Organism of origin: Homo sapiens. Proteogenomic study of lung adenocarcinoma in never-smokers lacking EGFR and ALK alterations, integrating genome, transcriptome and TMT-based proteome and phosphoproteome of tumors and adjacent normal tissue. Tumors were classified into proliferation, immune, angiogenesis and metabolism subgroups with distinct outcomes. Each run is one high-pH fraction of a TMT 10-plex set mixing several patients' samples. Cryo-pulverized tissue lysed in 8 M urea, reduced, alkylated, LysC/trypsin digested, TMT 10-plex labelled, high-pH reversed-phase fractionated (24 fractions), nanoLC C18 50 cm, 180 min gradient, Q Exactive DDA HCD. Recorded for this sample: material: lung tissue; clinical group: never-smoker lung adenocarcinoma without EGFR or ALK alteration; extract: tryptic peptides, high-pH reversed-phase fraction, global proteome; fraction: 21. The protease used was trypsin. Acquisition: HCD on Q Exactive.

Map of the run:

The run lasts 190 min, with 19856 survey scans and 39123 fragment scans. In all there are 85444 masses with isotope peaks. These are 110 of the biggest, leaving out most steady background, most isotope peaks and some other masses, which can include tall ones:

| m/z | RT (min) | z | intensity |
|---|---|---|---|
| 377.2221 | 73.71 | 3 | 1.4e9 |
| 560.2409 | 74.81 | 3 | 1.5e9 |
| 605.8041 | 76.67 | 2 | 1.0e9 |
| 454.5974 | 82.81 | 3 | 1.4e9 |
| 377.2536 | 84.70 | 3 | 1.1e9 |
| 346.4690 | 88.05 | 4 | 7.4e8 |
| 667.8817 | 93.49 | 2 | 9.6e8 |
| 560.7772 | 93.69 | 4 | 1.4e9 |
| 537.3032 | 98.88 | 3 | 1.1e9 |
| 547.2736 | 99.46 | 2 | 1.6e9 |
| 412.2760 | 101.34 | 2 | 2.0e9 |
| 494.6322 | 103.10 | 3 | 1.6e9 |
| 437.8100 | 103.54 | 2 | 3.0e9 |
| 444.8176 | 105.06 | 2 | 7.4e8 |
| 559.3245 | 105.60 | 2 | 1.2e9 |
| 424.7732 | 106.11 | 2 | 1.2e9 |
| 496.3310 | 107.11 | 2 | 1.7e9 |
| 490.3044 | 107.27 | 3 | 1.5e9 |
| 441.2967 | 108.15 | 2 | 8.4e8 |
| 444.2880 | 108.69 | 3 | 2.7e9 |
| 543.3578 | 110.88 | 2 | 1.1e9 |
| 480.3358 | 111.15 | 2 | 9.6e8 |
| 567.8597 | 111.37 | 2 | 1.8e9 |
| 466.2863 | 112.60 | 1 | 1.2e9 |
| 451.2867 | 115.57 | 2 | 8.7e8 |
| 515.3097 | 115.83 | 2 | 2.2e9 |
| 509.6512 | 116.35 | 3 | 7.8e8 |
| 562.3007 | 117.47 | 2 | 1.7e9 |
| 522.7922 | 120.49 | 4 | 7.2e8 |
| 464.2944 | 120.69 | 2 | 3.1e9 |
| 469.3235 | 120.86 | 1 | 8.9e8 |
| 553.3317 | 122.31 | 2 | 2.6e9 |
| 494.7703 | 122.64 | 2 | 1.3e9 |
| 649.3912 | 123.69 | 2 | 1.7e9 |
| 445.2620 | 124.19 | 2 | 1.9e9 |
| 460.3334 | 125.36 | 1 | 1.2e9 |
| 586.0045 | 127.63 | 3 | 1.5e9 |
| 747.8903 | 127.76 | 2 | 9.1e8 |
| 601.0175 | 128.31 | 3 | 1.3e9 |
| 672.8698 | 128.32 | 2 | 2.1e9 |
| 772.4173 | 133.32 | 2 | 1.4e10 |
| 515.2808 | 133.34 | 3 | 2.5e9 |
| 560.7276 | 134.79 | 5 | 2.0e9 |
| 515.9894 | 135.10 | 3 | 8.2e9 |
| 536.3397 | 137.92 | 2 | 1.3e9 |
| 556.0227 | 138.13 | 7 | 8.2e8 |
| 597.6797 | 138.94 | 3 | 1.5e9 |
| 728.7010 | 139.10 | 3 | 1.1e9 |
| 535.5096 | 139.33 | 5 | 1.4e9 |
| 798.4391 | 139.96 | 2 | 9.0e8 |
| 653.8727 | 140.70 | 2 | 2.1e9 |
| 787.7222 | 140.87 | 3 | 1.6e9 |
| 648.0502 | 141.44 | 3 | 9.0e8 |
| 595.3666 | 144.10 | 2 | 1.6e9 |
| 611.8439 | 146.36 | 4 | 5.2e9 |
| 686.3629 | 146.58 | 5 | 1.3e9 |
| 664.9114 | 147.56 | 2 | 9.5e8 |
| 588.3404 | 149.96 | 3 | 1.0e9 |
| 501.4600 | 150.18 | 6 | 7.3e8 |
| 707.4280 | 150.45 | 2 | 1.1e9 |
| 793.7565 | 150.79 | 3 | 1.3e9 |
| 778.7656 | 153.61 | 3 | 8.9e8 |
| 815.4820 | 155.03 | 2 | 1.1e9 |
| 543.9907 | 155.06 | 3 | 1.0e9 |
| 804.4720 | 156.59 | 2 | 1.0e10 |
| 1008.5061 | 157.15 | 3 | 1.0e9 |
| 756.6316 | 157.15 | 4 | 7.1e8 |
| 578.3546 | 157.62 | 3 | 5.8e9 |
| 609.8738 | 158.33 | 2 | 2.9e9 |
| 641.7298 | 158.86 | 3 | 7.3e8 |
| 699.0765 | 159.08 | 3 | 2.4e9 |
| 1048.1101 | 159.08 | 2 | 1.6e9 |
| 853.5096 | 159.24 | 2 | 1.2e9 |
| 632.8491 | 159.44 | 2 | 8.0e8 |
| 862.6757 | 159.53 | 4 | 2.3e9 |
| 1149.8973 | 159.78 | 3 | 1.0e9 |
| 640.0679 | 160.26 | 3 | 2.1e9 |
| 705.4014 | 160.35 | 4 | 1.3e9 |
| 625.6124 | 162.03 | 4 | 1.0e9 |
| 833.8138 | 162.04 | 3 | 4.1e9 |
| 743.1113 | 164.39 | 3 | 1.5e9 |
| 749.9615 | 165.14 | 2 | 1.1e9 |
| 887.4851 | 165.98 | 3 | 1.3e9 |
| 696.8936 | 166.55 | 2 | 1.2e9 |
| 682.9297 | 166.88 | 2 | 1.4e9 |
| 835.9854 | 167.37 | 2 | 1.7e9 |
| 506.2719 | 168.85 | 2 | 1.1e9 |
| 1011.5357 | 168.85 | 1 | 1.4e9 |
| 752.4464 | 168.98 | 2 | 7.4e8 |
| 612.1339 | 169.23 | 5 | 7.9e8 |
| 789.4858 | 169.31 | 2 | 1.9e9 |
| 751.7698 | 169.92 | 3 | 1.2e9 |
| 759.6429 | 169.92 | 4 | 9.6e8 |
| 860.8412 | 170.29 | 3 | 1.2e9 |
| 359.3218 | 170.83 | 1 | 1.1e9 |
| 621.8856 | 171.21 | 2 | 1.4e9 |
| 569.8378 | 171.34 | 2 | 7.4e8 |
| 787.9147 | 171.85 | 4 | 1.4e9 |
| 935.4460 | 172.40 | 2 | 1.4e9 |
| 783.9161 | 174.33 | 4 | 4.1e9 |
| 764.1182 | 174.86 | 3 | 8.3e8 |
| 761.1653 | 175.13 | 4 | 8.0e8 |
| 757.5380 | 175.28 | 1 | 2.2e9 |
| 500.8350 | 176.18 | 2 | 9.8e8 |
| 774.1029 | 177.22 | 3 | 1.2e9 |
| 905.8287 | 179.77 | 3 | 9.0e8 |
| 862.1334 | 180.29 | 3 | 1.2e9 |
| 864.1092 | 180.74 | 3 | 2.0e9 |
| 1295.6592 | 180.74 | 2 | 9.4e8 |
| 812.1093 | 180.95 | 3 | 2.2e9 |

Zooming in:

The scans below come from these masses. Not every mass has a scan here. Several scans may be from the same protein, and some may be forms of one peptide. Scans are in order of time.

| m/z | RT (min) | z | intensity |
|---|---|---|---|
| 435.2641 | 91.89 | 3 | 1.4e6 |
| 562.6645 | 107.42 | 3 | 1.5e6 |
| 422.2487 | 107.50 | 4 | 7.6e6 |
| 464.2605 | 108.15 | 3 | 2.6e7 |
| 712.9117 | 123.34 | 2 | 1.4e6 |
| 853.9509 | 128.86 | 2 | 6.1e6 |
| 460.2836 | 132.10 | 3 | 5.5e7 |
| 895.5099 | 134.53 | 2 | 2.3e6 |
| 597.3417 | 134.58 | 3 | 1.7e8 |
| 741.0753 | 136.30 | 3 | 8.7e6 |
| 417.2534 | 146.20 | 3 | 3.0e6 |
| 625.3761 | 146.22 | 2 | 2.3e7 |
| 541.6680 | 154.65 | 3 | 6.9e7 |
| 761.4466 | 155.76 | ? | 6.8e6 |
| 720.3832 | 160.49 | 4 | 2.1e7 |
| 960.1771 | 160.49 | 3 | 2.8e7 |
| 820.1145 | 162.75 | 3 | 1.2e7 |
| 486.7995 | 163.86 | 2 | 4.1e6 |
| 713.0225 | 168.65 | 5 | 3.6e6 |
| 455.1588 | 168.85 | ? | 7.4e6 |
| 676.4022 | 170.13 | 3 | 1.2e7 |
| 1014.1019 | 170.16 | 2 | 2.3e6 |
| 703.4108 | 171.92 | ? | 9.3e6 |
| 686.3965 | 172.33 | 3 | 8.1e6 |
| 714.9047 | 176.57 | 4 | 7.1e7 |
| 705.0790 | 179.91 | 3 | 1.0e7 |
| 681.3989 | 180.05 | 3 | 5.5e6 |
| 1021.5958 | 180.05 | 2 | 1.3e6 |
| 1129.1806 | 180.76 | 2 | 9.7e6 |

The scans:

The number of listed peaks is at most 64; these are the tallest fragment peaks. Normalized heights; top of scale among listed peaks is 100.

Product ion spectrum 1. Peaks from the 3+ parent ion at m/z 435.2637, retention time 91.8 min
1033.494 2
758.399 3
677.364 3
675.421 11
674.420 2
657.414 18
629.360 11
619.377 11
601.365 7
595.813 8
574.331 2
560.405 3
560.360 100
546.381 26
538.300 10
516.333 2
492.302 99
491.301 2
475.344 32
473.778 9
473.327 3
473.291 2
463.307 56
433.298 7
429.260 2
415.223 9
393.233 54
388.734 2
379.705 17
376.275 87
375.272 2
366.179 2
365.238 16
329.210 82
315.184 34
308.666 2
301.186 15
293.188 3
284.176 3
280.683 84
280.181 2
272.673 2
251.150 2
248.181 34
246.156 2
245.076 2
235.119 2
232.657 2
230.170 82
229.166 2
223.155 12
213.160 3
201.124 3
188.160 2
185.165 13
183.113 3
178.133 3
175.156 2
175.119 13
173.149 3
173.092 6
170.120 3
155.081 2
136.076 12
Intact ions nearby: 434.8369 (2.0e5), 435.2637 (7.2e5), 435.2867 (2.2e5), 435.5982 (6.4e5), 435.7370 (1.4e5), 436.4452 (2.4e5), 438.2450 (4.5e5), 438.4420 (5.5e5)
Proposed peptides: {"(tmt)-YVHEAVK(tmt)": "very strong"}
From: Plectin (PLEC, Q15149)
Peak labels:
ion	m/z
b2	492.302
y1	376.275
y4-H2O 2+	329.210
tag ion	230.170
b1	393.233
b3 2+	315.184
y2	475.344
y3	546.381
y4-H2O	657.414
b4 2+	379.705
a1	365.238
Y immonium	136.076
y4	675.421
b3	629.360
b5 2+	415.223
a3	601.365
b4	758.399
internal-VHE	366.179
p-H2O 3+	429.260

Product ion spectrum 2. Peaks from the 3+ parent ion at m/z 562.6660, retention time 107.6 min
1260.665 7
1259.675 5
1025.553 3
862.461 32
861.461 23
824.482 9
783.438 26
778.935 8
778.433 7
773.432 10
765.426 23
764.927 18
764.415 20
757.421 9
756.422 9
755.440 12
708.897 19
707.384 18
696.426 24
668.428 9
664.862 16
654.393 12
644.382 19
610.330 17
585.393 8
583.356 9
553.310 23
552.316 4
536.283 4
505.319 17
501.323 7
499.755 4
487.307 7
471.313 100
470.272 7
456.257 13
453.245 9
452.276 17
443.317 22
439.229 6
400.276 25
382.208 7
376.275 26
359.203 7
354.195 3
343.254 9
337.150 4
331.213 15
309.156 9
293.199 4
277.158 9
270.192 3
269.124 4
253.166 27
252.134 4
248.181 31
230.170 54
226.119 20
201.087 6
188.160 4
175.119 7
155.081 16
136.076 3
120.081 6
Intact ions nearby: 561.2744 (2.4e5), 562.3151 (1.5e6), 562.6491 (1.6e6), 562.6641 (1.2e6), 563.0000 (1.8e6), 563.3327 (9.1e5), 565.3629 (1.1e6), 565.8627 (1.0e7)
Proposed peptides: {"LREAIAELEREK(tmt)": "very strong"}
From: Plectin (PLEC, Q15149)
Peak labels:
ion	m/z
tag ion	230.170
y2 2+	253.166
b7	783.438
y1	376.275
b7-H2O	765.426
y10 2+	708.897
y9 2+	644.382
y5 2+	452.276
y2	505.319
y3 2+	331.213
a7	755.440
b6	654.393
y4-NH3	773.432
b5	583.356
b4-NH3	453.245
y11-NH3 2+ isotope	778.935
b4	470.272
y11-NH3 2+	778.433
b3-NH3	382.208
y2-H2O	487.307
y7 2+	552.316
b2	270.192
b9	1025.553

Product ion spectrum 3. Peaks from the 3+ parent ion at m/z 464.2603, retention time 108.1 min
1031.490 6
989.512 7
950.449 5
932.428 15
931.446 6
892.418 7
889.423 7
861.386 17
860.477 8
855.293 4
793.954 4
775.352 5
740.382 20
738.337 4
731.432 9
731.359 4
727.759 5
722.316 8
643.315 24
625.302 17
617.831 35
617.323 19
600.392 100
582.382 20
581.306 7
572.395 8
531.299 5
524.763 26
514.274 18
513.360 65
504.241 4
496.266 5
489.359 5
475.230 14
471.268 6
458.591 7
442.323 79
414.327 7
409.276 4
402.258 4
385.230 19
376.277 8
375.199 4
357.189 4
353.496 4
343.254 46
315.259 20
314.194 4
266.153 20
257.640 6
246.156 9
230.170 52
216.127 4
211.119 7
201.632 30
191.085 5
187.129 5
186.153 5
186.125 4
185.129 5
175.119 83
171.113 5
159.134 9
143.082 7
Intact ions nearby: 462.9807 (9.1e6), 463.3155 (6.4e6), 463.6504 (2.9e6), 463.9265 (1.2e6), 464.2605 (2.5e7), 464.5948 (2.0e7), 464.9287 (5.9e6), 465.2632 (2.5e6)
Proposed peptides: {"(tmt)-LVASMEEARR": "very strong"}
From: Plectin (PLEC, Q15149)
Peak labels:
ion	m/z
b4	600.392
y1	175.119
b2	442.323
b3	513.360
tag ion	230.170
b1	343.254
y3 2+	201.632
y9 2+	524.763
y5-NH3	643.315
b4-H2O	582.382
y4 2+	266.153
a1	315.259
y3-NH3	385.230
y4-NH3	514.274
y7-NH3	861.386
y8-NH3	932.428
y8 2+	475.230
b5	731.432
a4	572.395
b6	860.477
b7	989.512
a2	414.327
y8-H2O	931.446
y9-NH3	1031.490
y4-NH3 2+	257.640
y4	531.299
internal-VA	171.113
y2-NH3	314.194
y3	402.258
internal-EAR	357.189

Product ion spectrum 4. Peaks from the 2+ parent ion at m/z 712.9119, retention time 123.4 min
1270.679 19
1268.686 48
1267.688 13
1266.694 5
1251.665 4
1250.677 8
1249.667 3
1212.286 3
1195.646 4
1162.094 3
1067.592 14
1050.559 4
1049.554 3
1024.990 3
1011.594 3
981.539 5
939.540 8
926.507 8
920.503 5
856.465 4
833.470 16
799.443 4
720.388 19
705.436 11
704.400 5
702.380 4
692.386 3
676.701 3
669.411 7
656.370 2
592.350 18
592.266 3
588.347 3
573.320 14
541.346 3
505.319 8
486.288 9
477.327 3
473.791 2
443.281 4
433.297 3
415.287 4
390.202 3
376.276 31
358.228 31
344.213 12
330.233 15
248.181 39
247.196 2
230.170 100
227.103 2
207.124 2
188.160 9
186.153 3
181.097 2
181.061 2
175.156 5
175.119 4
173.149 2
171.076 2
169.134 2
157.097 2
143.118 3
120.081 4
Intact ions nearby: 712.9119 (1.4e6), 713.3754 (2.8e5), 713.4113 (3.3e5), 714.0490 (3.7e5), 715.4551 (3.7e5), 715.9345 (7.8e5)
Proposed peptides: {"(tmt)-QQSFLSEK(tmt)": "very strong"}
From: Plectin (PLEC, Q15149)
Peak labels:
ion	m/z
tag ion	230.170
y1	376.276
b1	358.228
b4	720.388
y3	592.350
b5	833.470
a1	330.233
b3	573.320
y7	1067.592
y4-H2O 2+	344.213
y4	705.436
b2	486.288
y2	505.319
y6	939.540
b6	920.503
p-NH3 2+	704.400
y7-NH3	1050.559
F immonium	120.081
b4-H2O	702.380
b7	1049.554

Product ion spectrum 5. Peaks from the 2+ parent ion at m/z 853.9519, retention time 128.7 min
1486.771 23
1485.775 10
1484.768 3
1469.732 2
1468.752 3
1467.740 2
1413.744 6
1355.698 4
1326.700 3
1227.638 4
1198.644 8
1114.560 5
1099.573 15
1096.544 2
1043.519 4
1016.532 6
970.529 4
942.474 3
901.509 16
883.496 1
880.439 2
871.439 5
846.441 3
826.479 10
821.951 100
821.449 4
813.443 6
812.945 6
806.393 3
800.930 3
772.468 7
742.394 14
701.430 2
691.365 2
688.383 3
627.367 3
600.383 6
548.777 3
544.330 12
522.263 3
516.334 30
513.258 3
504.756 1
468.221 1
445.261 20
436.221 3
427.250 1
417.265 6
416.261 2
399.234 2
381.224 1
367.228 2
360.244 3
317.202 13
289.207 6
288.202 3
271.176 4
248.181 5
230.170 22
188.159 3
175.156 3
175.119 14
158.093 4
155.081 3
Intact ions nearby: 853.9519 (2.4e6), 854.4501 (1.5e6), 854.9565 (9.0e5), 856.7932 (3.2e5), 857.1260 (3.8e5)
Proposed peptides: {"(tmt)-SQVM(ox)DEATALQLR": "very strong"}
From: Plectin (PLEC, Q15149)
Peak labels:
ion	m/z
p-CH4SO 2+	821.951
a3	516.334
tag ion	230.170
b2	445.261
y8	901.509
y10-CH4SO	1099.573
b5-CH4SO	742.394
y1	175.119
b1	317.202
b3	544.330
y11-CH4SO	1198.644
y7	772.468
y5	600.383
a1	289.207
a2	417.265
y9	1016.532
b9-CH4SO	1114.560
b6-CH4SO	871.439
y1-NH3	158.093
b10-CH4SO	1227.638
b8-CH4SO	1043.519
b11-CH4SO	1355.698
y2-NH3	271.176
b7-CH4SO	942.474
y12-CH4SO	1326.700
b4-CH4SO	627.367
b5	806.393
y2	288.202
b4	691.365
y6	701.430
y3-NH3	399.234
y3	416.261
b2-H2O	427.250
y8-H2O	883.496

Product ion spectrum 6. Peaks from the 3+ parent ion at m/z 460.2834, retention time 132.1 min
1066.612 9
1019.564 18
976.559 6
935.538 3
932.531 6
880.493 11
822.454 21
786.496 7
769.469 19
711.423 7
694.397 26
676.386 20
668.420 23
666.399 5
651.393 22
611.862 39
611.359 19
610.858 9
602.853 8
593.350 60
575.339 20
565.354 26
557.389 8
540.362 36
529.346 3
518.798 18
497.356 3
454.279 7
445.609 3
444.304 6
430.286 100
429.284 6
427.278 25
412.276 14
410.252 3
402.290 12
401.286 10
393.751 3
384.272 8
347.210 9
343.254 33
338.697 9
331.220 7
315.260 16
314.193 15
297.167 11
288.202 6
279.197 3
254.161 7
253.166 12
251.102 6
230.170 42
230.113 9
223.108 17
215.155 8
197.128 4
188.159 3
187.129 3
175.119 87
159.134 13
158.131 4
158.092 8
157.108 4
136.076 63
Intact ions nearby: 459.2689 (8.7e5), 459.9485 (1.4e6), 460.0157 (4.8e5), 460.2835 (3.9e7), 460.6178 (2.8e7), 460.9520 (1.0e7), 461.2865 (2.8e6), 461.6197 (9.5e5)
Proposed peptides: {"(tmt)-LSYTQLLRR": "very strong"}
From: Plectin (PLEC, Q15149)
Peak labels:
ion	m/z
b2	430.286
y1	175.119
Y immonium	136.076
b3	593.350
tag ion	230.170
y4-NH3	540.362
b1	343.254
a3	565.354
b4	694.397
y3-NH3	427.278
y5-NH3	668.420
b5	822.454
b4-H2O	676.386
b3-H2O	575.339
y6-NH3	769.469
y8-NH3	1019.564
y8 2+	518.798
internal-SY-CO	223.108
a1	315.260
y2-NH3	314.193
b2-H2O	412.276
a2	402.290
internal-TQ	230.113
y4	557.389
y1-NH3	158.092
p-H2O 3+	454.279
y2	331.220
y6	786.496
y3	444.304
y7-NH3	932.531
internal-SY	251.102
a4	666.399
y1-H2O	157.108
y6 2+	393.751
b6	935.538
y4 2+	279.197

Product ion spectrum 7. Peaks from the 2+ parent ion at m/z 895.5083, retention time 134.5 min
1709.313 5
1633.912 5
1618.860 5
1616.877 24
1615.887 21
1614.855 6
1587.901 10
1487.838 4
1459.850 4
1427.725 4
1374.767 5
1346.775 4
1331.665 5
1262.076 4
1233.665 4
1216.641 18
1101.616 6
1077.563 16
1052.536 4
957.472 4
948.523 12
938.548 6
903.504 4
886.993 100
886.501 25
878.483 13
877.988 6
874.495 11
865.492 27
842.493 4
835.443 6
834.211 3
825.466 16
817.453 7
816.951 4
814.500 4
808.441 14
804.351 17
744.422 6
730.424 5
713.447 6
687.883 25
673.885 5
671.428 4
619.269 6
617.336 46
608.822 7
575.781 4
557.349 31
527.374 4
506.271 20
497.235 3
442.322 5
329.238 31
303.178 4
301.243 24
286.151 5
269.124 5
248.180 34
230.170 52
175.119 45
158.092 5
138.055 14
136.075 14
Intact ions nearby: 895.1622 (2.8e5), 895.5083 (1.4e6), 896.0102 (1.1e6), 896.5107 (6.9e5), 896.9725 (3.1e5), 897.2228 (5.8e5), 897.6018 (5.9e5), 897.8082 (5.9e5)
Proposed peptides: {"(tmt)-VIDRELYQQLQR": "very strong"}
From: Plectin (PLEC, Q15149)
Peak labels:
ion	m/z
p-NH3 2+	886.993
tag ion	230.170
y9 2+	617.336
y1	175.119
b3	557.349
b1	329.238
p-H2O 2+	886.501
b9 2+	687.883
b11 isotope	1616.877
a1	301.243
b11	1615.887
y9-NH3	1216.641
b5-NH3	825.466
y8	1077.563
Y immonium	136.075
y7	948.523
a11	1587.901
y9-NH3 2+	608.822
b6-NH3	938.548
b7-NH3	1101.616
y6	835.443
b4	713.447
b10 2+	744.422
y10-NH3	1331.665
b2	442.322
y2-NH3	286.151
y1-NH3	158.092
b9	1374.767
b10	1487.838
a5	814.500
a10	1459.850
y9	1233.665
y2	303.178
b5	842.493

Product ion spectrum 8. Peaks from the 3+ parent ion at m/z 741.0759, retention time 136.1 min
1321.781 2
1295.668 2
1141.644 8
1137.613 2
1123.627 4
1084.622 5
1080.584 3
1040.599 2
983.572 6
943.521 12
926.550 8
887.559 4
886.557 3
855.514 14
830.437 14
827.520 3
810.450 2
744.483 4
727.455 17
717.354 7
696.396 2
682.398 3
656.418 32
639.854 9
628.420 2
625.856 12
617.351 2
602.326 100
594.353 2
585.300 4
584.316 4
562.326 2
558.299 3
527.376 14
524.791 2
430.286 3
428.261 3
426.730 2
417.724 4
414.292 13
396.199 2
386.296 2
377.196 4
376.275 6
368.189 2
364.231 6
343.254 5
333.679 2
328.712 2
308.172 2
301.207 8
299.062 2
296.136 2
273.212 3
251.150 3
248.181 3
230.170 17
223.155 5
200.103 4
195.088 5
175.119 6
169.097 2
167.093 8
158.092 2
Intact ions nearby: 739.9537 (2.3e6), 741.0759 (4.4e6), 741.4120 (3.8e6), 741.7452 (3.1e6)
Proposed peptides: {"(tmt)-ALLEAQAGTGHIIDPATSAR": "very strong"}
From: Plectin (PLEC, Q15149)
Peak labels:
ion	m/z
y6	602.326
b4	656.418
b5	727.455
tag ion	230.170
b6	855.514
y8	830.437
b3	527.376
b2	414.292
y9	943.521
b11 2+	639.854
b1	301.207
b7	926.550
b10	1141.644
internal-GH-CO	167.093
y7	717.354
b8	983.572
y1	175.119
internal-GH	195.088
b9	1084.622
internal-HI-CO	223.155
y6-H2O	584.316
b10-H2O	1123.627
y6-NH3	585.300
internal-AQ	200.103
internal-HI	251.150
a1	273.212
y10	1080.584
a6	827.520
b14 2+	810.450
b12 2+	696.396
internal-TGH	296.136
a2	386.296
a4	628.420
y13	1295.668
internal-GHI	308.172
y1-NH3	158.092
internal-PA	169.097

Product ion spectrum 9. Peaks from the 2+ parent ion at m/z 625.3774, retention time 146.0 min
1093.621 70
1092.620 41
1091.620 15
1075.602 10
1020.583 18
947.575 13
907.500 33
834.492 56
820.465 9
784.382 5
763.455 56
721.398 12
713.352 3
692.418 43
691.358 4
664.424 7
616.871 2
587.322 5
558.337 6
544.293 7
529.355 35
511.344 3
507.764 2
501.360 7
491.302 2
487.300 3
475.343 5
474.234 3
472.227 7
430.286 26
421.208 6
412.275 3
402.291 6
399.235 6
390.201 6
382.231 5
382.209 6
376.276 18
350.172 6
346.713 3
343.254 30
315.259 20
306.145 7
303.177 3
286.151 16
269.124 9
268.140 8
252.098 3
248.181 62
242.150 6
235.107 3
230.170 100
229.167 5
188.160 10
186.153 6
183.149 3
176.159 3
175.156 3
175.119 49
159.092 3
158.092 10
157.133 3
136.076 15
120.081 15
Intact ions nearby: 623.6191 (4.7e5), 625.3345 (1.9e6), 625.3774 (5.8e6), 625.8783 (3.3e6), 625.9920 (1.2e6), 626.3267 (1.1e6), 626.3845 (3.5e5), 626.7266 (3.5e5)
Proposed peptides: {"(tmt)-LSVYAALQR": "very strong"}
From: Plectin (PLEC, Q15149)
Peak labels:
ion	m/z
tag ion	230.170
b6	834.492
b5	763.455
y1	175.119
b4	692.418
b3	529.355
y8	907.500
b1	343.254
b2	430.286
a1	315.259
y2-NH3	286.151
Y immonium	136.076
b7	947.575
y6	721.398
y1-NH3	158.092
y7	820.465
a3	501.360
a4	664.424
internal-YAA	306.145
internal-LQ	242.150
internal-SVYA	421.208
y3-NH3	399.235
y5	558.337
a2	402.291
internal-SVY	350.172
y4	487.300
b3-H2O	511.344
y2	303.177
internal-YA	235.107
b2-H2O	412.275

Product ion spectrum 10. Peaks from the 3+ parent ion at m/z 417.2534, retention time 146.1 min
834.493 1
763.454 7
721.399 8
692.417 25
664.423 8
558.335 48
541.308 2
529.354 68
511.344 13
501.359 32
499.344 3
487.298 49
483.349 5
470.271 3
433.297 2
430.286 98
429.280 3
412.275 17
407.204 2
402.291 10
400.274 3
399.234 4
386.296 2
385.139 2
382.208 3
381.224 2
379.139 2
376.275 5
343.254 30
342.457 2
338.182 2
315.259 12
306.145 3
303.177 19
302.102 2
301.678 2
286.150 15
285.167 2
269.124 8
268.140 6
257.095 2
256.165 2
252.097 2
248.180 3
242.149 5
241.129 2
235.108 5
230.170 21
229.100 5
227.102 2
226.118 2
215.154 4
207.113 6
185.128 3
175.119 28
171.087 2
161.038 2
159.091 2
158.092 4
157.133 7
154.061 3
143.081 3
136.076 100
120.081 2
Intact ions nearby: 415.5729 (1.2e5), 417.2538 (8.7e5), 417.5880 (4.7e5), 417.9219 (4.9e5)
Same neutral mass as scan 9, at another charge and at about the same time. Shared peaks include that scan's b4, b5, b6, y1, y2, y4, y5 and y6.
Proposed peptides: {"(tmt)-LSVYAALQR": "very strong"}
From: Plectin (PLEC, Q15149)
Peak labels:
ion	m/z
Y immonium	136.076
b2	430.286
b3	529.354
y4	487.298
y5	558.335
a3	501.359
b1	343.254
y1	175.119
b4	692.417
tag ion	230.170
y2	303.177
b2-H2O	412.275
y2-NH3	286.150
b3-H2O	511.344
a1	315.259
a2	402.291
a4	664.423
y6	721.399
b5	763.454
internal-AL-CO	157.133
internal-YA-CO	207.113
internal-LQ	242.149
internal-YA	235.108
y1-NH3	158.092
y3-NH3	399.234
internal-AL	185.128
internal-YAA	306.145
internal-AA	143.081
y4-NH3	470.271
y5-NH3	541.308
y2-H2O	285.167
internal-AAL	256.165
b6	834.493

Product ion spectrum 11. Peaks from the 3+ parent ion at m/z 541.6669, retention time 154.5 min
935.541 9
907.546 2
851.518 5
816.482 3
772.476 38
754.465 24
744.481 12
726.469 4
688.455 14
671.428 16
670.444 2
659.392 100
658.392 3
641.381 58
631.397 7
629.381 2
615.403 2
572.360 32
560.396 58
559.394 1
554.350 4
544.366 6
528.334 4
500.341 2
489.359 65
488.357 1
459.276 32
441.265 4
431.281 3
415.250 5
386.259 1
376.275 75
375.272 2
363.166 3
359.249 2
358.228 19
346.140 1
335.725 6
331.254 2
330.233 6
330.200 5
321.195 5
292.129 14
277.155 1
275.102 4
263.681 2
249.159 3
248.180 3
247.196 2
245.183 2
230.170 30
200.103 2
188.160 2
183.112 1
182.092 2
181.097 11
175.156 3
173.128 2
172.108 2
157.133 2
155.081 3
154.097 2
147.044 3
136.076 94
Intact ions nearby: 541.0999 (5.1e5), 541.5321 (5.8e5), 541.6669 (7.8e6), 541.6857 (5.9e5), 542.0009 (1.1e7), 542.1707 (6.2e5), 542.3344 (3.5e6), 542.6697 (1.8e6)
Proposed peptides: {"(tmt)-QTLSIYQALK(tmt)": "very strong"}
From: Plectin (PLEC, Q15149)
Peak labels:
ion	m/z
b4	659.392
Y immonium	136.076
y1	376.275
y2	489.359
y3	560.396
b4-H2O	641.381
b5	772.476
b2	459.276
b3	572.360
tag ion	230.170
b5-H2O	754.465
b1	358.228
y4-NH3	671.428
internal-YQ	292.129
y4	688.455
a5	744.481
b6	935.541
a4	631.397
a3	544.366
a1	330.233
y5	851.518
b3-H2O	554.350
b2-H2O	441.265
a2	431.281
internal-YQA	363.166
internal-IY-CO	249.159
y4-H2O	670.444
internal-QA	200.103
internal-QA-CO	172.108
y1-NH3	359.249
a6	907.546
y2 2+	245.183
internal-IY	277.155

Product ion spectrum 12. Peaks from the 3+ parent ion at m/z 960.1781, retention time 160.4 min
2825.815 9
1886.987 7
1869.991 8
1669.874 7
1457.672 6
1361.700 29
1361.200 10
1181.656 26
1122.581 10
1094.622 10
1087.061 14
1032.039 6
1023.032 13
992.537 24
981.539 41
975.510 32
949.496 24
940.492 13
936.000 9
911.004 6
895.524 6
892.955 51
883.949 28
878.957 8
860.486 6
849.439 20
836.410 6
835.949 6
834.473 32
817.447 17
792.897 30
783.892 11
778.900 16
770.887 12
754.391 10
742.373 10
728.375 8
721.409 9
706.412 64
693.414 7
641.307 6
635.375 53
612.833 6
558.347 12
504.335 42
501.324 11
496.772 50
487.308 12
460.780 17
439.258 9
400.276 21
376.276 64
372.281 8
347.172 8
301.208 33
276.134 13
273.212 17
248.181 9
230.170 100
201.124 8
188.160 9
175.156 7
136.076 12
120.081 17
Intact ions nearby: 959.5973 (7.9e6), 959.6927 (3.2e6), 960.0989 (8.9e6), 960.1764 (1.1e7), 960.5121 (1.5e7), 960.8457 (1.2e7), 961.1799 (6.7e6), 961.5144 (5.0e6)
Proposed peptides: {"(tmt)-AVTGYRDPYSGSTISLFQAMQK(tmt)": "very strong"}
From: Plectin (PLEC, Q15149)
Peak labels:
ion	m/z
tag ion	230.170
y1	376.276
y4	706.412
y3	635.375
b15 2+	892.955
b7 2+	496.772
y2	504.335
y6	981.539
b1	301.208
y5	834.473
b7-NH3	975.510
b13 2+	792.897
b15-H2O 2+	883.949
y8	1181.656
b7	992.537
b16 2+	949.496
b2	400.276
b14 2+	849.439
y5-NH3	817.447
a1	273.212
F immonium	120.081
b18 2+	1087.061
b16-H2O 2+	940.492
b17 2+	1023.032
internal-FQ	276.134
b4	558.347
Y immonium	136.076
y2-NH3	487.308
b13-H2O 2+	783.892
b3	501.324
b19 2+	1122.581
b12 2+	742.373
y7	1094.622
b5	721.409
b6 2+	439.258
internal-FQA	347.172
a2	372.281
internal-VT	201.124
y15	1886.987
a5	693.414
b6-NH3	860.486

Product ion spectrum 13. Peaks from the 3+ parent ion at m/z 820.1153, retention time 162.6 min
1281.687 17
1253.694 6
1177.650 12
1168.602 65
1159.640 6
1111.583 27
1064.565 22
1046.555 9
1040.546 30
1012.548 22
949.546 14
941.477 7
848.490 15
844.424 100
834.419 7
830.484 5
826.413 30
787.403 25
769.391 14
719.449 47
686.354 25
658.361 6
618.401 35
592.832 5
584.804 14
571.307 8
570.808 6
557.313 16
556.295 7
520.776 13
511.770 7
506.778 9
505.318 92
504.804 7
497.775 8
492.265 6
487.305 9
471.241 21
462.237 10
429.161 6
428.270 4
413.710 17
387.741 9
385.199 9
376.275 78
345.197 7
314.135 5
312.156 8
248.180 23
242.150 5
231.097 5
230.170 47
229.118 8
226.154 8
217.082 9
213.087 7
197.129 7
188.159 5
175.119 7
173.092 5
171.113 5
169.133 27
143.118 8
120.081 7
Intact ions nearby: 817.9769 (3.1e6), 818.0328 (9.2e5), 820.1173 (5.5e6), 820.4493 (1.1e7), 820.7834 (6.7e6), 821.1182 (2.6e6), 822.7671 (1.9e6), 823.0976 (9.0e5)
Proposed peptides: {"(tmt)-PTEETGPVAGILDTETLEK(tmt)": "very strong"}
From: Plectin (PLEC, Q15149)
Peak labels:
ion	m/z
b6	844.424
y2	505.318
y1	376.275
b10	1168.602
tag ion	230.170
y4	719.449
y3	618.401
b6-H2O	826.413
b8	1040.546
internal-PV-CO	169.133
b9	1111.583
b5	787.403
b4	686.354
a8	1012.548
y7	1064.565
b11	1281.687
b3	557.313
y5	848.490
y6	949.546
b5-H2O	769.391
y8	1177.650
internal-DT	217.082
y7-H2O	1046.555
y2-H2O	487.305
internal-VA-CO	143.118
internal-LD	229.118
internal-PV	197.129
internal-TE-H2O	213.087
b7	941.477
a4	658.361
a11	1253.694
y8-H2O	1159.640
internal-AGI	242.150
y5-H2O	830.484
internal-TE	231.097
internal-VA	171.113
b2	428.270

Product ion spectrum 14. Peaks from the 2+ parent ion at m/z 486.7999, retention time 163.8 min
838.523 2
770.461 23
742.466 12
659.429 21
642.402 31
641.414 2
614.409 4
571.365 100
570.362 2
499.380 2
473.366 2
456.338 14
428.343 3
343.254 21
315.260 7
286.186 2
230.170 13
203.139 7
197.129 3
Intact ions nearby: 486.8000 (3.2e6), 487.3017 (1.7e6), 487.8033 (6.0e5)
Proposed peptides: {"(tmt)-LLDAQLA": "very strong"}
From: Plectin (PLEC, Q15149) (or a close relative)
Peak labels:
ion	m/z
b3	571.365
b4	642.402
b5	770.461
b1	343.254
b2	456.338
tag ion	230.170
a5	742.466
a1	315.260
y2	203.139
a4	614.409
a2	428.343

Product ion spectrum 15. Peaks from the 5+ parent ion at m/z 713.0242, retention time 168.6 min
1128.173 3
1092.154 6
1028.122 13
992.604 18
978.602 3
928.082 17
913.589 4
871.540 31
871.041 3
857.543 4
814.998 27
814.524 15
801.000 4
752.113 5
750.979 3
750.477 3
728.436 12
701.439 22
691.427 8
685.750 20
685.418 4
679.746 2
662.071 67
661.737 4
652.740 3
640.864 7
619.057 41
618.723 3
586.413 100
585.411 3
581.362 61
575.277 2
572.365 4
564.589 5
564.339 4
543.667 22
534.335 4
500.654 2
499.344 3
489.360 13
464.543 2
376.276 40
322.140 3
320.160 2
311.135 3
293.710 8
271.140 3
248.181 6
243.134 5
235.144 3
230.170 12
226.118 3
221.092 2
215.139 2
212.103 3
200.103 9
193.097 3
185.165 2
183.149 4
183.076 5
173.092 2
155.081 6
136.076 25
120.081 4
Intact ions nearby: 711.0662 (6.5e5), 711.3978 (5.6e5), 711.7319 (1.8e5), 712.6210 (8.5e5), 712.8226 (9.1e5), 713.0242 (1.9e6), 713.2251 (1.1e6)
Proposed peptides: {"(tmt)-K(tmt)GIIRPGTAFELLEAQAATGYVIDPIK(tmt) with an M+2 precursor": "very strong"}
From: Plectin (PLEC, Q15149)
Peak labels:
ion	m/z
y3	586.413
b14 3+	662.071
b12 3+	581.362
b13 3+	619.057
y1	376.276
b12 2+	871.540
b11 2+	814.998
Y immonium	136.076
b11 3+	543.667
y4	701.439
b15 3+	685.750
b14 2+	992.604
b13 2+	928.082
y5	814.524
y2	489.360
b15 2+	1028.122
tag ion	230.170
b16 3+	728.436
internal-AQ	200.103
y3 2+	293.710
b16 2+	1092.154
internal-PG	155.081
internal-EL	243.134
b17 3+	752.113
F immonium	120.081
y6	913.589
internal-GY-CO	193.097
internal-AQA	271.140
internal-TGY	322.140
b10 2+ isotope	750.979
b10 2+	750.477
b10 3+	500.654
internal-TA	173.092
internal-EL-CO	215.139
internal-TAF	320.160
internal-GY	221.092

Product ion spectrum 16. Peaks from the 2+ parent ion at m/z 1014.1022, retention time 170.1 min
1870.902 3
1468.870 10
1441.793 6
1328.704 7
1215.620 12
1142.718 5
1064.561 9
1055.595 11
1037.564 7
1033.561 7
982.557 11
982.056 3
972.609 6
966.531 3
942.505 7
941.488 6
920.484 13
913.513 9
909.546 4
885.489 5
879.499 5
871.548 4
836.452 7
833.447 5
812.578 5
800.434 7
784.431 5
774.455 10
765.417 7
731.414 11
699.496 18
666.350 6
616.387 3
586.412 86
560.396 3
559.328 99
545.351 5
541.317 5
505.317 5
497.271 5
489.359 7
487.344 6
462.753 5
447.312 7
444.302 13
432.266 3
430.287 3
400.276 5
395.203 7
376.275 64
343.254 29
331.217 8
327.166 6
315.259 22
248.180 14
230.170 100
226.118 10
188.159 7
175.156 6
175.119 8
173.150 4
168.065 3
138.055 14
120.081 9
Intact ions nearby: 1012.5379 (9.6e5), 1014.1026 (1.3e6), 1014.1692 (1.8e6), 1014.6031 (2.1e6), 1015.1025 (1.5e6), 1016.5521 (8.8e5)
Proposed peptides: {"(tmt)-ITDPQTGLC(cam)LLPLK(tmt)": "very strong"}
From: Plectin (PLEC, Q15149)
Peak labels:
ion	m/z
tag ion	230.170
b3	559.328
y3	586.412
y1	376.275
b1	343.254
a1	315.259
y4	699.496
b2	444.302
b9	1215.620
b8	1055.595
internal-PQ	226.118
y11	1468.870
y2	489.359
b10	1328.704
b7	942.505
y6	972.609
internal-PQT	327.166
b11	1441.793
b3-H2O	541.317
y8	1142.718
internal-PQTGL	497.271
b6	885.489
b5	784.431
y5	812.578

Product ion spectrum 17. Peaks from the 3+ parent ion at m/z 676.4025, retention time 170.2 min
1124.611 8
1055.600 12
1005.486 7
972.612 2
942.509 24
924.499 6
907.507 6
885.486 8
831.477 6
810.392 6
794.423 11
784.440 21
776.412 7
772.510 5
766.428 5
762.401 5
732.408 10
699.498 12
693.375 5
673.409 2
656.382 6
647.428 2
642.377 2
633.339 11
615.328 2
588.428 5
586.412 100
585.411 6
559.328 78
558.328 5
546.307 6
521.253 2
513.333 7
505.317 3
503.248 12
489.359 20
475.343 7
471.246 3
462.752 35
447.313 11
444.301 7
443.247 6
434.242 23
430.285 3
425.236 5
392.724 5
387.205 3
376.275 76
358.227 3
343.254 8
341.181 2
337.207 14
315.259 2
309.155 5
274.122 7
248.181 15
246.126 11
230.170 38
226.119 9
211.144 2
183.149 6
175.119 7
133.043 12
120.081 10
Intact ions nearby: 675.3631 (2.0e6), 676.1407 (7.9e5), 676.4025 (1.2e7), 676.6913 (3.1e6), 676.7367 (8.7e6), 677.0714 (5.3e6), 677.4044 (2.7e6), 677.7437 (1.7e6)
The same neutral mass as scan 16, in a different charge state and at about the same time. Shared peaks include scan 16's b6, b7, b8, y1, y2, y3, y4 and y6.
Proposed peptides: {"(tmt)-ITDPQTGLC(cam)LLPLK(tmt)": "very strong"}
From: Plectin (PLEC, Q15149)
Peak labels:
ion	m/z
y3	586.412
b3	559.328
y1	376.275
tag ion	230.170
b7	942.509
b5	784.440
y2	489.359
b8	1055.600
y4	699.498
C(cam) immonium	133.043
internal-LC(cam)-CO	246.126
internal-PQ	226.119
b1	343.254
b6	885.486
internal-LC(cam)	274.122
b2	444.301
internal-LP-CO	183.149
b4	656.382
b7-H2O	924.499
b5-H2O	766.428
internal-LC(cam)L	387.205
a1	315.259
y6	972.612
internal-LP	211.144

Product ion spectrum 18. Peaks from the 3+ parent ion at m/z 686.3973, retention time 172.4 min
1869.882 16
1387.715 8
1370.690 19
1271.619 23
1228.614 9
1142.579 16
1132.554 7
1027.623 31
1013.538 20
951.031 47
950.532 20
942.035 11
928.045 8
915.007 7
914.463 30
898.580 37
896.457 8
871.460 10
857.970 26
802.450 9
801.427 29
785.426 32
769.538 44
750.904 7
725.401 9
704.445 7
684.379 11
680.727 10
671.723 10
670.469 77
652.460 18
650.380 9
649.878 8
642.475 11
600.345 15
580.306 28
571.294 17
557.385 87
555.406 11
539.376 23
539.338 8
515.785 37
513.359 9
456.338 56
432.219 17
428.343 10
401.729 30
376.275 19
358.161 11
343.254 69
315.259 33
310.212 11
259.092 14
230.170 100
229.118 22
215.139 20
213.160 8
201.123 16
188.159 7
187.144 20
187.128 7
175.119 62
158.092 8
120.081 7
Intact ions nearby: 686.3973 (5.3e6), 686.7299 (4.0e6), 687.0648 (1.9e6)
Proposed peptides: {"(tmt)-LITIVEEVETLRQER": "very strong"}
From: Plectin (PLEC, Q15149)
Peak labels:
ion	m/z
tag ion	230.170
b3	557.385
b4	670.469
b1	343.254
y1	175.119
b2	456.338
b5	769.538
y8 2+	515.785
b6	898.580
a1	315.259
y6-NH3	785.426
b7	1027.623
y7-NH3	914.463
y6 2+	401.729
y13 2+	801.427
y9 2+	580.306
y14 2+	857.970
y10-NH3	1271.619
b3-H2O	539.376
internal-VE	229.118
y8-NH3	1013.538
internal-IT-CO	187.144
internal-IT	215.139
y11-NH3	1370.690
b4-H2O	652.460
y4-NH3	571.294
y3	432.219
internal-VE-CO	201.123
y9-NH3	1142.579
internal-EE	259.092
internal-VEE	358.161
y5-NH3	684.379
b14 2+	942.035
a4	642.475
a2	428.343
p-NH3 3+	680.727
y6	802.450
internal-IV	213.160
y11	1387.715
y1-NH3	158.092
y12 2+	750.904

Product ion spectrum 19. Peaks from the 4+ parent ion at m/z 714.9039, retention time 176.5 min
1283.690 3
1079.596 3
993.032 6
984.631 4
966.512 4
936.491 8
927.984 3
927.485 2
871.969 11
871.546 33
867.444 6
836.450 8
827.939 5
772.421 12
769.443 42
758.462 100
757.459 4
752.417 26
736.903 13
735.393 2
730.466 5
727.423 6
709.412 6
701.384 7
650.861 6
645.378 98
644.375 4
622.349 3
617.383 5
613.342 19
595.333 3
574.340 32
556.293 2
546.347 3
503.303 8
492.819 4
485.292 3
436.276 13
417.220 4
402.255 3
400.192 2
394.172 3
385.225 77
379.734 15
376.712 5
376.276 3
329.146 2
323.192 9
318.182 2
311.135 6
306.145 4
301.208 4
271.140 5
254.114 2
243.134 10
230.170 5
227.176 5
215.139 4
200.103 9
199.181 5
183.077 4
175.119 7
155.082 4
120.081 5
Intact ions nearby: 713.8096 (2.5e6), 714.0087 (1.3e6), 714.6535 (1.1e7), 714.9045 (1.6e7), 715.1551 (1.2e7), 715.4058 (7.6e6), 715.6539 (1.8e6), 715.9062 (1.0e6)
Proposed peptides: {"(tmt)-ATTAALLLEAQAATGFLVDPVRNQR with an M+1 precursor": "very strong"}
From: Plectin (PLEC, Q15149)
Peak labels:
ion	m/z
b6	758.462
b5	645.378
y6 2+	385.225
y6	769.443
b7	871.546
b4	574.340
y6-NH3	752.417
y10-H2O 2+	613.342
y13 2+	736.903
y14 2+	772.421
y16 2+	871.969
internal-LE	243.134
internal-AQ	200.103
y17 2+	936.491
b3	503.303
y15 2+	836.450
y1	175.119
y12 2+	701.384
y7-NH3	867.444
y11 2+	650.861
internal-EAQ-H2O	311.135
y18 2+	993.032
y6-NH3 2+	376.712
a6	730.466
internal-LL-CO	199.181
F immonium	120.081
internal-LL	227.176
y15-NH3 2+	827.939
a5	617.383
internal-AQA	271.140
tag ion	230.170
y3	417.220
y8-NH3	966.512
internal-LE-CO	215.139
internal-TGF	306.145
b8	984.631
b1	301.208
y9-NH3	1079.596
y17-NH3 2+	927.984
b2	402.255
internal-PVRNQ	595.333
y10 2+	622.349
y11-NH3	1283.690
b3-H2O	485.292
a4	546.347
y4-NH3	556.293
y17-H2O 2+	927.485
internal-GFL	318.182
internal-EAQ	329.146
y3-NH3	400.192

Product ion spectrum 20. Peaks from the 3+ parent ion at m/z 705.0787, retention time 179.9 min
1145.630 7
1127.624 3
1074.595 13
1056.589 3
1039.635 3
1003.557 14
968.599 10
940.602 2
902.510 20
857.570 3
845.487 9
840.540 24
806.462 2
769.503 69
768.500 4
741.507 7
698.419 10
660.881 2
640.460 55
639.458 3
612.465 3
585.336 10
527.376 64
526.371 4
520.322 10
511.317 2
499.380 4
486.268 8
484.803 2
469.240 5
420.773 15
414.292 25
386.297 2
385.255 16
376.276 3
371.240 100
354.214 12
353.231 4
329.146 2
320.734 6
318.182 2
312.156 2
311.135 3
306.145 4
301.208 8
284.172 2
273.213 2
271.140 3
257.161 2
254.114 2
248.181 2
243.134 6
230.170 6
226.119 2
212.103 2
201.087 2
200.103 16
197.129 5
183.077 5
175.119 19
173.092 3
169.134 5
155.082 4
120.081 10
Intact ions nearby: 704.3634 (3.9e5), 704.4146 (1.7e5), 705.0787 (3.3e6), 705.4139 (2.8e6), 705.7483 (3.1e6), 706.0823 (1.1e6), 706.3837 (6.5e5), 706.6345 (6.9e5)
Proposed peptides: {"(tmt)-ALLLEAQAATGFLVDPVR": "very strong"}
From: Plectin (PLEC, Q15149)
Peak labels:
ion	m/z
y3	371.240
b5	769.503
b3	527.376
b4	640.460
b2	414.292
b6	840.540
y8	902.510
y1	175.119
internal-AQ	200.103
y9	1003.557
y10	1074.595
y3-NH3	354.214
y6	698.419
b7	968.599
y5	585.336
F immonium	120.081
y7	845.487
b1	301.208
y4	486.268
y11	1145.630
a5	741.507
tag ion	230.170
internal-LE	243.134
internal-PV-CO	169.134
internal-PV	197.129
internal-EA-H2O	183.077
y4-NH3	469.240
a3	499.380
y3-H2O	353.231
internal-AT-H2O	155.082
internal-TGF	306.145
internal-AQA	271.140
internal-AT	173.092
y10-H2O	1056.589
b8	1039.635
a4	612.465
internal-EAQ-H2O	311.135
y11-H2O	1127.624
a2	386.297
y2-NH3	257.161
a1	273.213
internal-VDP	312.156
internal-GFL	318.182
a7	940.602
internal-EAQ	329.146
internal-EA	201.087

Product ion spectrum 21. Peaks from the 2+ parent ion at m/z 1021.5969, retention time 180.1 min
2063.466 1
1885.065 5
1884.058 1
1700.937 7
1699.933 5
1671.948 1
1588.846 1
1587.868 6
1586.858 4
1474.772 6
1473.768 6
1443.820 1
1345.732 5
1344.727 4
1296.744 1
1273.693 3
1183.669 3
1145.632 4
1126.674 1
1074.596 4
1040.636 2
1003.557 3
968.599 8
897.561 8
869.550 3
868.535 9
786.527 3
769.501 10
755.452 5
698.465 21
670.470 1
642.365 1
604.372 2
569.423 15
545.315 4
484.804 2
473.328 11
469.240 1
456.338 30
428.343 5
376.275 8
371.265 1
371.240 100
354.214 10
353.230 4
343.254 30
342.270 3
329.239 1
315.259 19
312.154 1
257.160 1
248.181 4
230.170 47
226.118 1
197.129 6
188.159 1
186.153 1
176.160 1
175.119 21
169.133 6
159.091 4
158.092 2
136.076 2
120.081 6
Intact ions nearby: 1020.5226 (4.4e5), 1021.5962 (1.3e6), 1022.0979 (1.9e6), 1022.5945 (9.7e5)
Proposed peptides: {"(tmt)-ILLEAQAASGFLLDPVR": "very strong"}
From: Plectin (PLEC, Q15149)
Peak labels:
ion	m/z
y3	371.240
tag ion	230.170
b1	343.254
b2	456.338
b4	698.465
y1	175.119
a1	315.259
b3	569.423
b5	769.501
y3-NH3	354.214
b6	897.561
b7	968.599
y16 isotope	1700.937
internal-PV	197.129
F immonium	120.081
y14 isotope	1474.772
y14	1473.768
internal-PV-CO	169.133
y15 isotope	1587.868
y16	1699.933
y13 isotope	1345.732
a2	428.343
y15	1586.858
y3-H2O	353.230
y13	1344.727
y11	1145.632
y10	1074.596
y12	1273.693
y9	1003.557
y1-NH3	158.092
y4-NH3	469.240
b9	1126.674
a4	670.470
b14	1671.948
y2-NH3	257.160
internal-DPV	312.154

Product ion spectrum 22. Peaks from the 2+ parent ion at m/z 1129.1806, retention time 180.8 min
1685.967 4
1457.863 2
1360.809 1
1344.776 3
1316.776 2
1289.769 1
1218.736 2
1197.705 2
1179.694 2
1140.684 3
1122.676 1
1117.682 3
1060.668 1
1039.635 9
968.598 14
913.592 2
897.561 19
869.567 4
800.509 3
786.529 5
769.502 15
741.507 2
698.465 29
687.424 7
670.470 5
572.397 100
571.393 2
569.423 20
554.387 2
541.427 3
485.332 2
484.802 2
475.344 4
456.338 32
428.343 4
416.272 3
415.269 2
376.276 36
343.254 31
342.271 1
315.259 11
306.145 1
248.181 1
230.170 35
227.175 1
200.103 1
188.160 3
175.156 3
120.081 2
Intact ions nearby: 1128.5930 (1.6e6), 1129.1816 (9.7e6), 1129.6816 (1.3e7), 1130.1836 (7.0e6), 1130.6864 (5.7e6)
Proposed peptides: {"(tmt)-LLLEAQAATGFLLDPVK(tmt)": "very strong"}
From: Plectin (PLEC, Q15149)
Peak labels:
ion	m/z
y3	572.397
y1	376.276
tag ion	230.170
b2	456.338
b1	343.254
b4	698.465
b3	569.423
b6	897.561
b5	769.502
b7	968.598
a1	315.259
b8	1039.635
y4	687.424
a4	670.470
y2	475.344
a6	869.567
a2	428.343
b14	1685.967
b9	1140.684
y8	1117.682
a3	541.427
b11	1344.776
y5	800.509
y6	913.592
b10	1197.705
y3-H2O	554.387
y9	1218.736
a5	741.507
b12	1457.863
a11	1316.776
F immonium	120.081
b10-H2O	1179.694
y10	1289.769
b9-H2O	1122.676
y11	1360.809
y7	1060.668
internal-TGF	306.145
internal-LL	227.175
internal-AQ	200.103

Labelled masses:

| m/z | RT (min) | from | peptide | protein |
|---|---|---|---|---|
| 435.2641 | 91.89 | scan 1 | (tmt)-YVHEAVK(tmt) | PLEC |
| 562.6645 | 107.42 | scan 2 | LREAIAELEREK(tmt) | PLEC |
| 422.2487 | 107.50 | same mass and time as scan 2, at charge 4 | LREAIAELEREK(tmt) | PLEC |
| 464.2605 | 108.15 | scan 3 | (tmt)-LVASMEEARR | PLEC |
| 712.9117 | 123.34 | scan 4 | (tmt)-QQSFLSEK(tmt) | PLEC |
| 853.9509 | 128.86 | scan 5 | (tmt)-SQVM(ox)DEATALQLR | PLEC |
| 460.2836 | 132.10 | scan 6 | (tmt)-LSYTQLLRR | PLEC |
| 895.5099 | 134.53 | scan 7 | (tmt)-VIDRELYQQLQR | PLEC |
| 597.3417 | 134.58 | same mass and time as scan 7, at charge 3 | (tmt)-VIDRELYQQLQR | PLEC |
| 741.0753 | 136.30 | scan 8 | (tmt)-ALLEAQAGTGHIIDPATSAR | PLEC |
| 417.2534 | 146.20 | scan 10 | (tmt)-LSVYAALQR | PLEC |
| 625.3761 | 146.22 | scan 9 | (tmt)-LSVYAALQR | PLEC |
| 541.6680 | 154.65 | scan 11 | (tmt)-QTLSIYQALK(tmt) | PLEC |
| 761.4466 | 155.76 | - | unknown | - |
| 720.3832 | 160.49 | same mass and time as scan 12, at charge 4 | (tmt)-AVTGYRDPYSGSTISLFQAMQK(tmt) | PLEC |
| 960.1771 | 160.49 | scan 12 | (tmt)-AVTGYRDPYSGSTISLFQAMQK(tmt) | PLEC |
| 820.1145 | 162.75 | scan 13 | (tmt)-PTEETGPVAGILDTETLEK(tmt) | PLEC |
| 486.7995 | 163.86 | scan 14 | (tmt)-LLDAQLA | PLEC (or a close relative) |
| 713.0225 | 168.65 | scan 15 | (tmt)-K(tmt)GIIRPGTAFELLEAQAATGYVIDPIK(tmt) with an M+2 precursor | PLEC |
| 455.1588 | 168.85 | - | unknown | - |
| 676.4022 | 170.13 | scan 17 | (tmt)-ITDPQTGLC(cam)LLPLK(tmt) | PLEC |
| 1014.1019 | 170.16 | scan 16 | (tmt)-ITDPQTGLC(cam)LLPLK(tmt) | PLEC |
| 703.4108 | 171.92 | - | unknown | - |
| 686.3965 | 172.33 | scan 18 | (tmt)-LITIVEEVETLRQER | PLEC |
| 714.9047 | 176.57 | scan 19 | (tmt)-ATTAALLLEAQAATGFLVDPVRNQR with an M+1 precursor | PLEC |
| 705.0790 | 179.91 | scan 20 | (tmt)-ALLLEAQAATGFLVDPVR | PLEC |
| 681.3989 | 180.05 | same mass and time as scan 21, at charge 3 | (tmt)-ILLEAQAASGFLLDPVR | PLEC |
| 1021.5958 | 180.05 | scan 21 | (tmt)-ILLEAQAASGFLLDPVR | PLEC |
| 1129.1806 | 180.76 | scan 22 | (tmt)-LLLEAQAATGFLLDPVK(tmt) | PLEC |

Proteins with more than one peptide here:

- Scans 1, 2, 3, 4, 5, 6, 7, 8, 9, 10, 11, 12, 13, 14, 15, 16, 17, 18, 19, 20, 21 and 22: 20 peptides of Plectin (PLEC, Q15149). These scans cover residues 2585-2596, 2629-2636, 2685-2694, 2847-2855, 2865-2881, 3128-3139, 3193-3212, 3425-3439, 3519-3543, 3545-3551, 3569-3590, 3839-3848, 3859-3875, 3936-3942, 3992-4000, 4037-4049, 4092-4118, 4246-4259 and 4410-4428 of its 4684 residues. 1 of the peptides could also come from a close relative.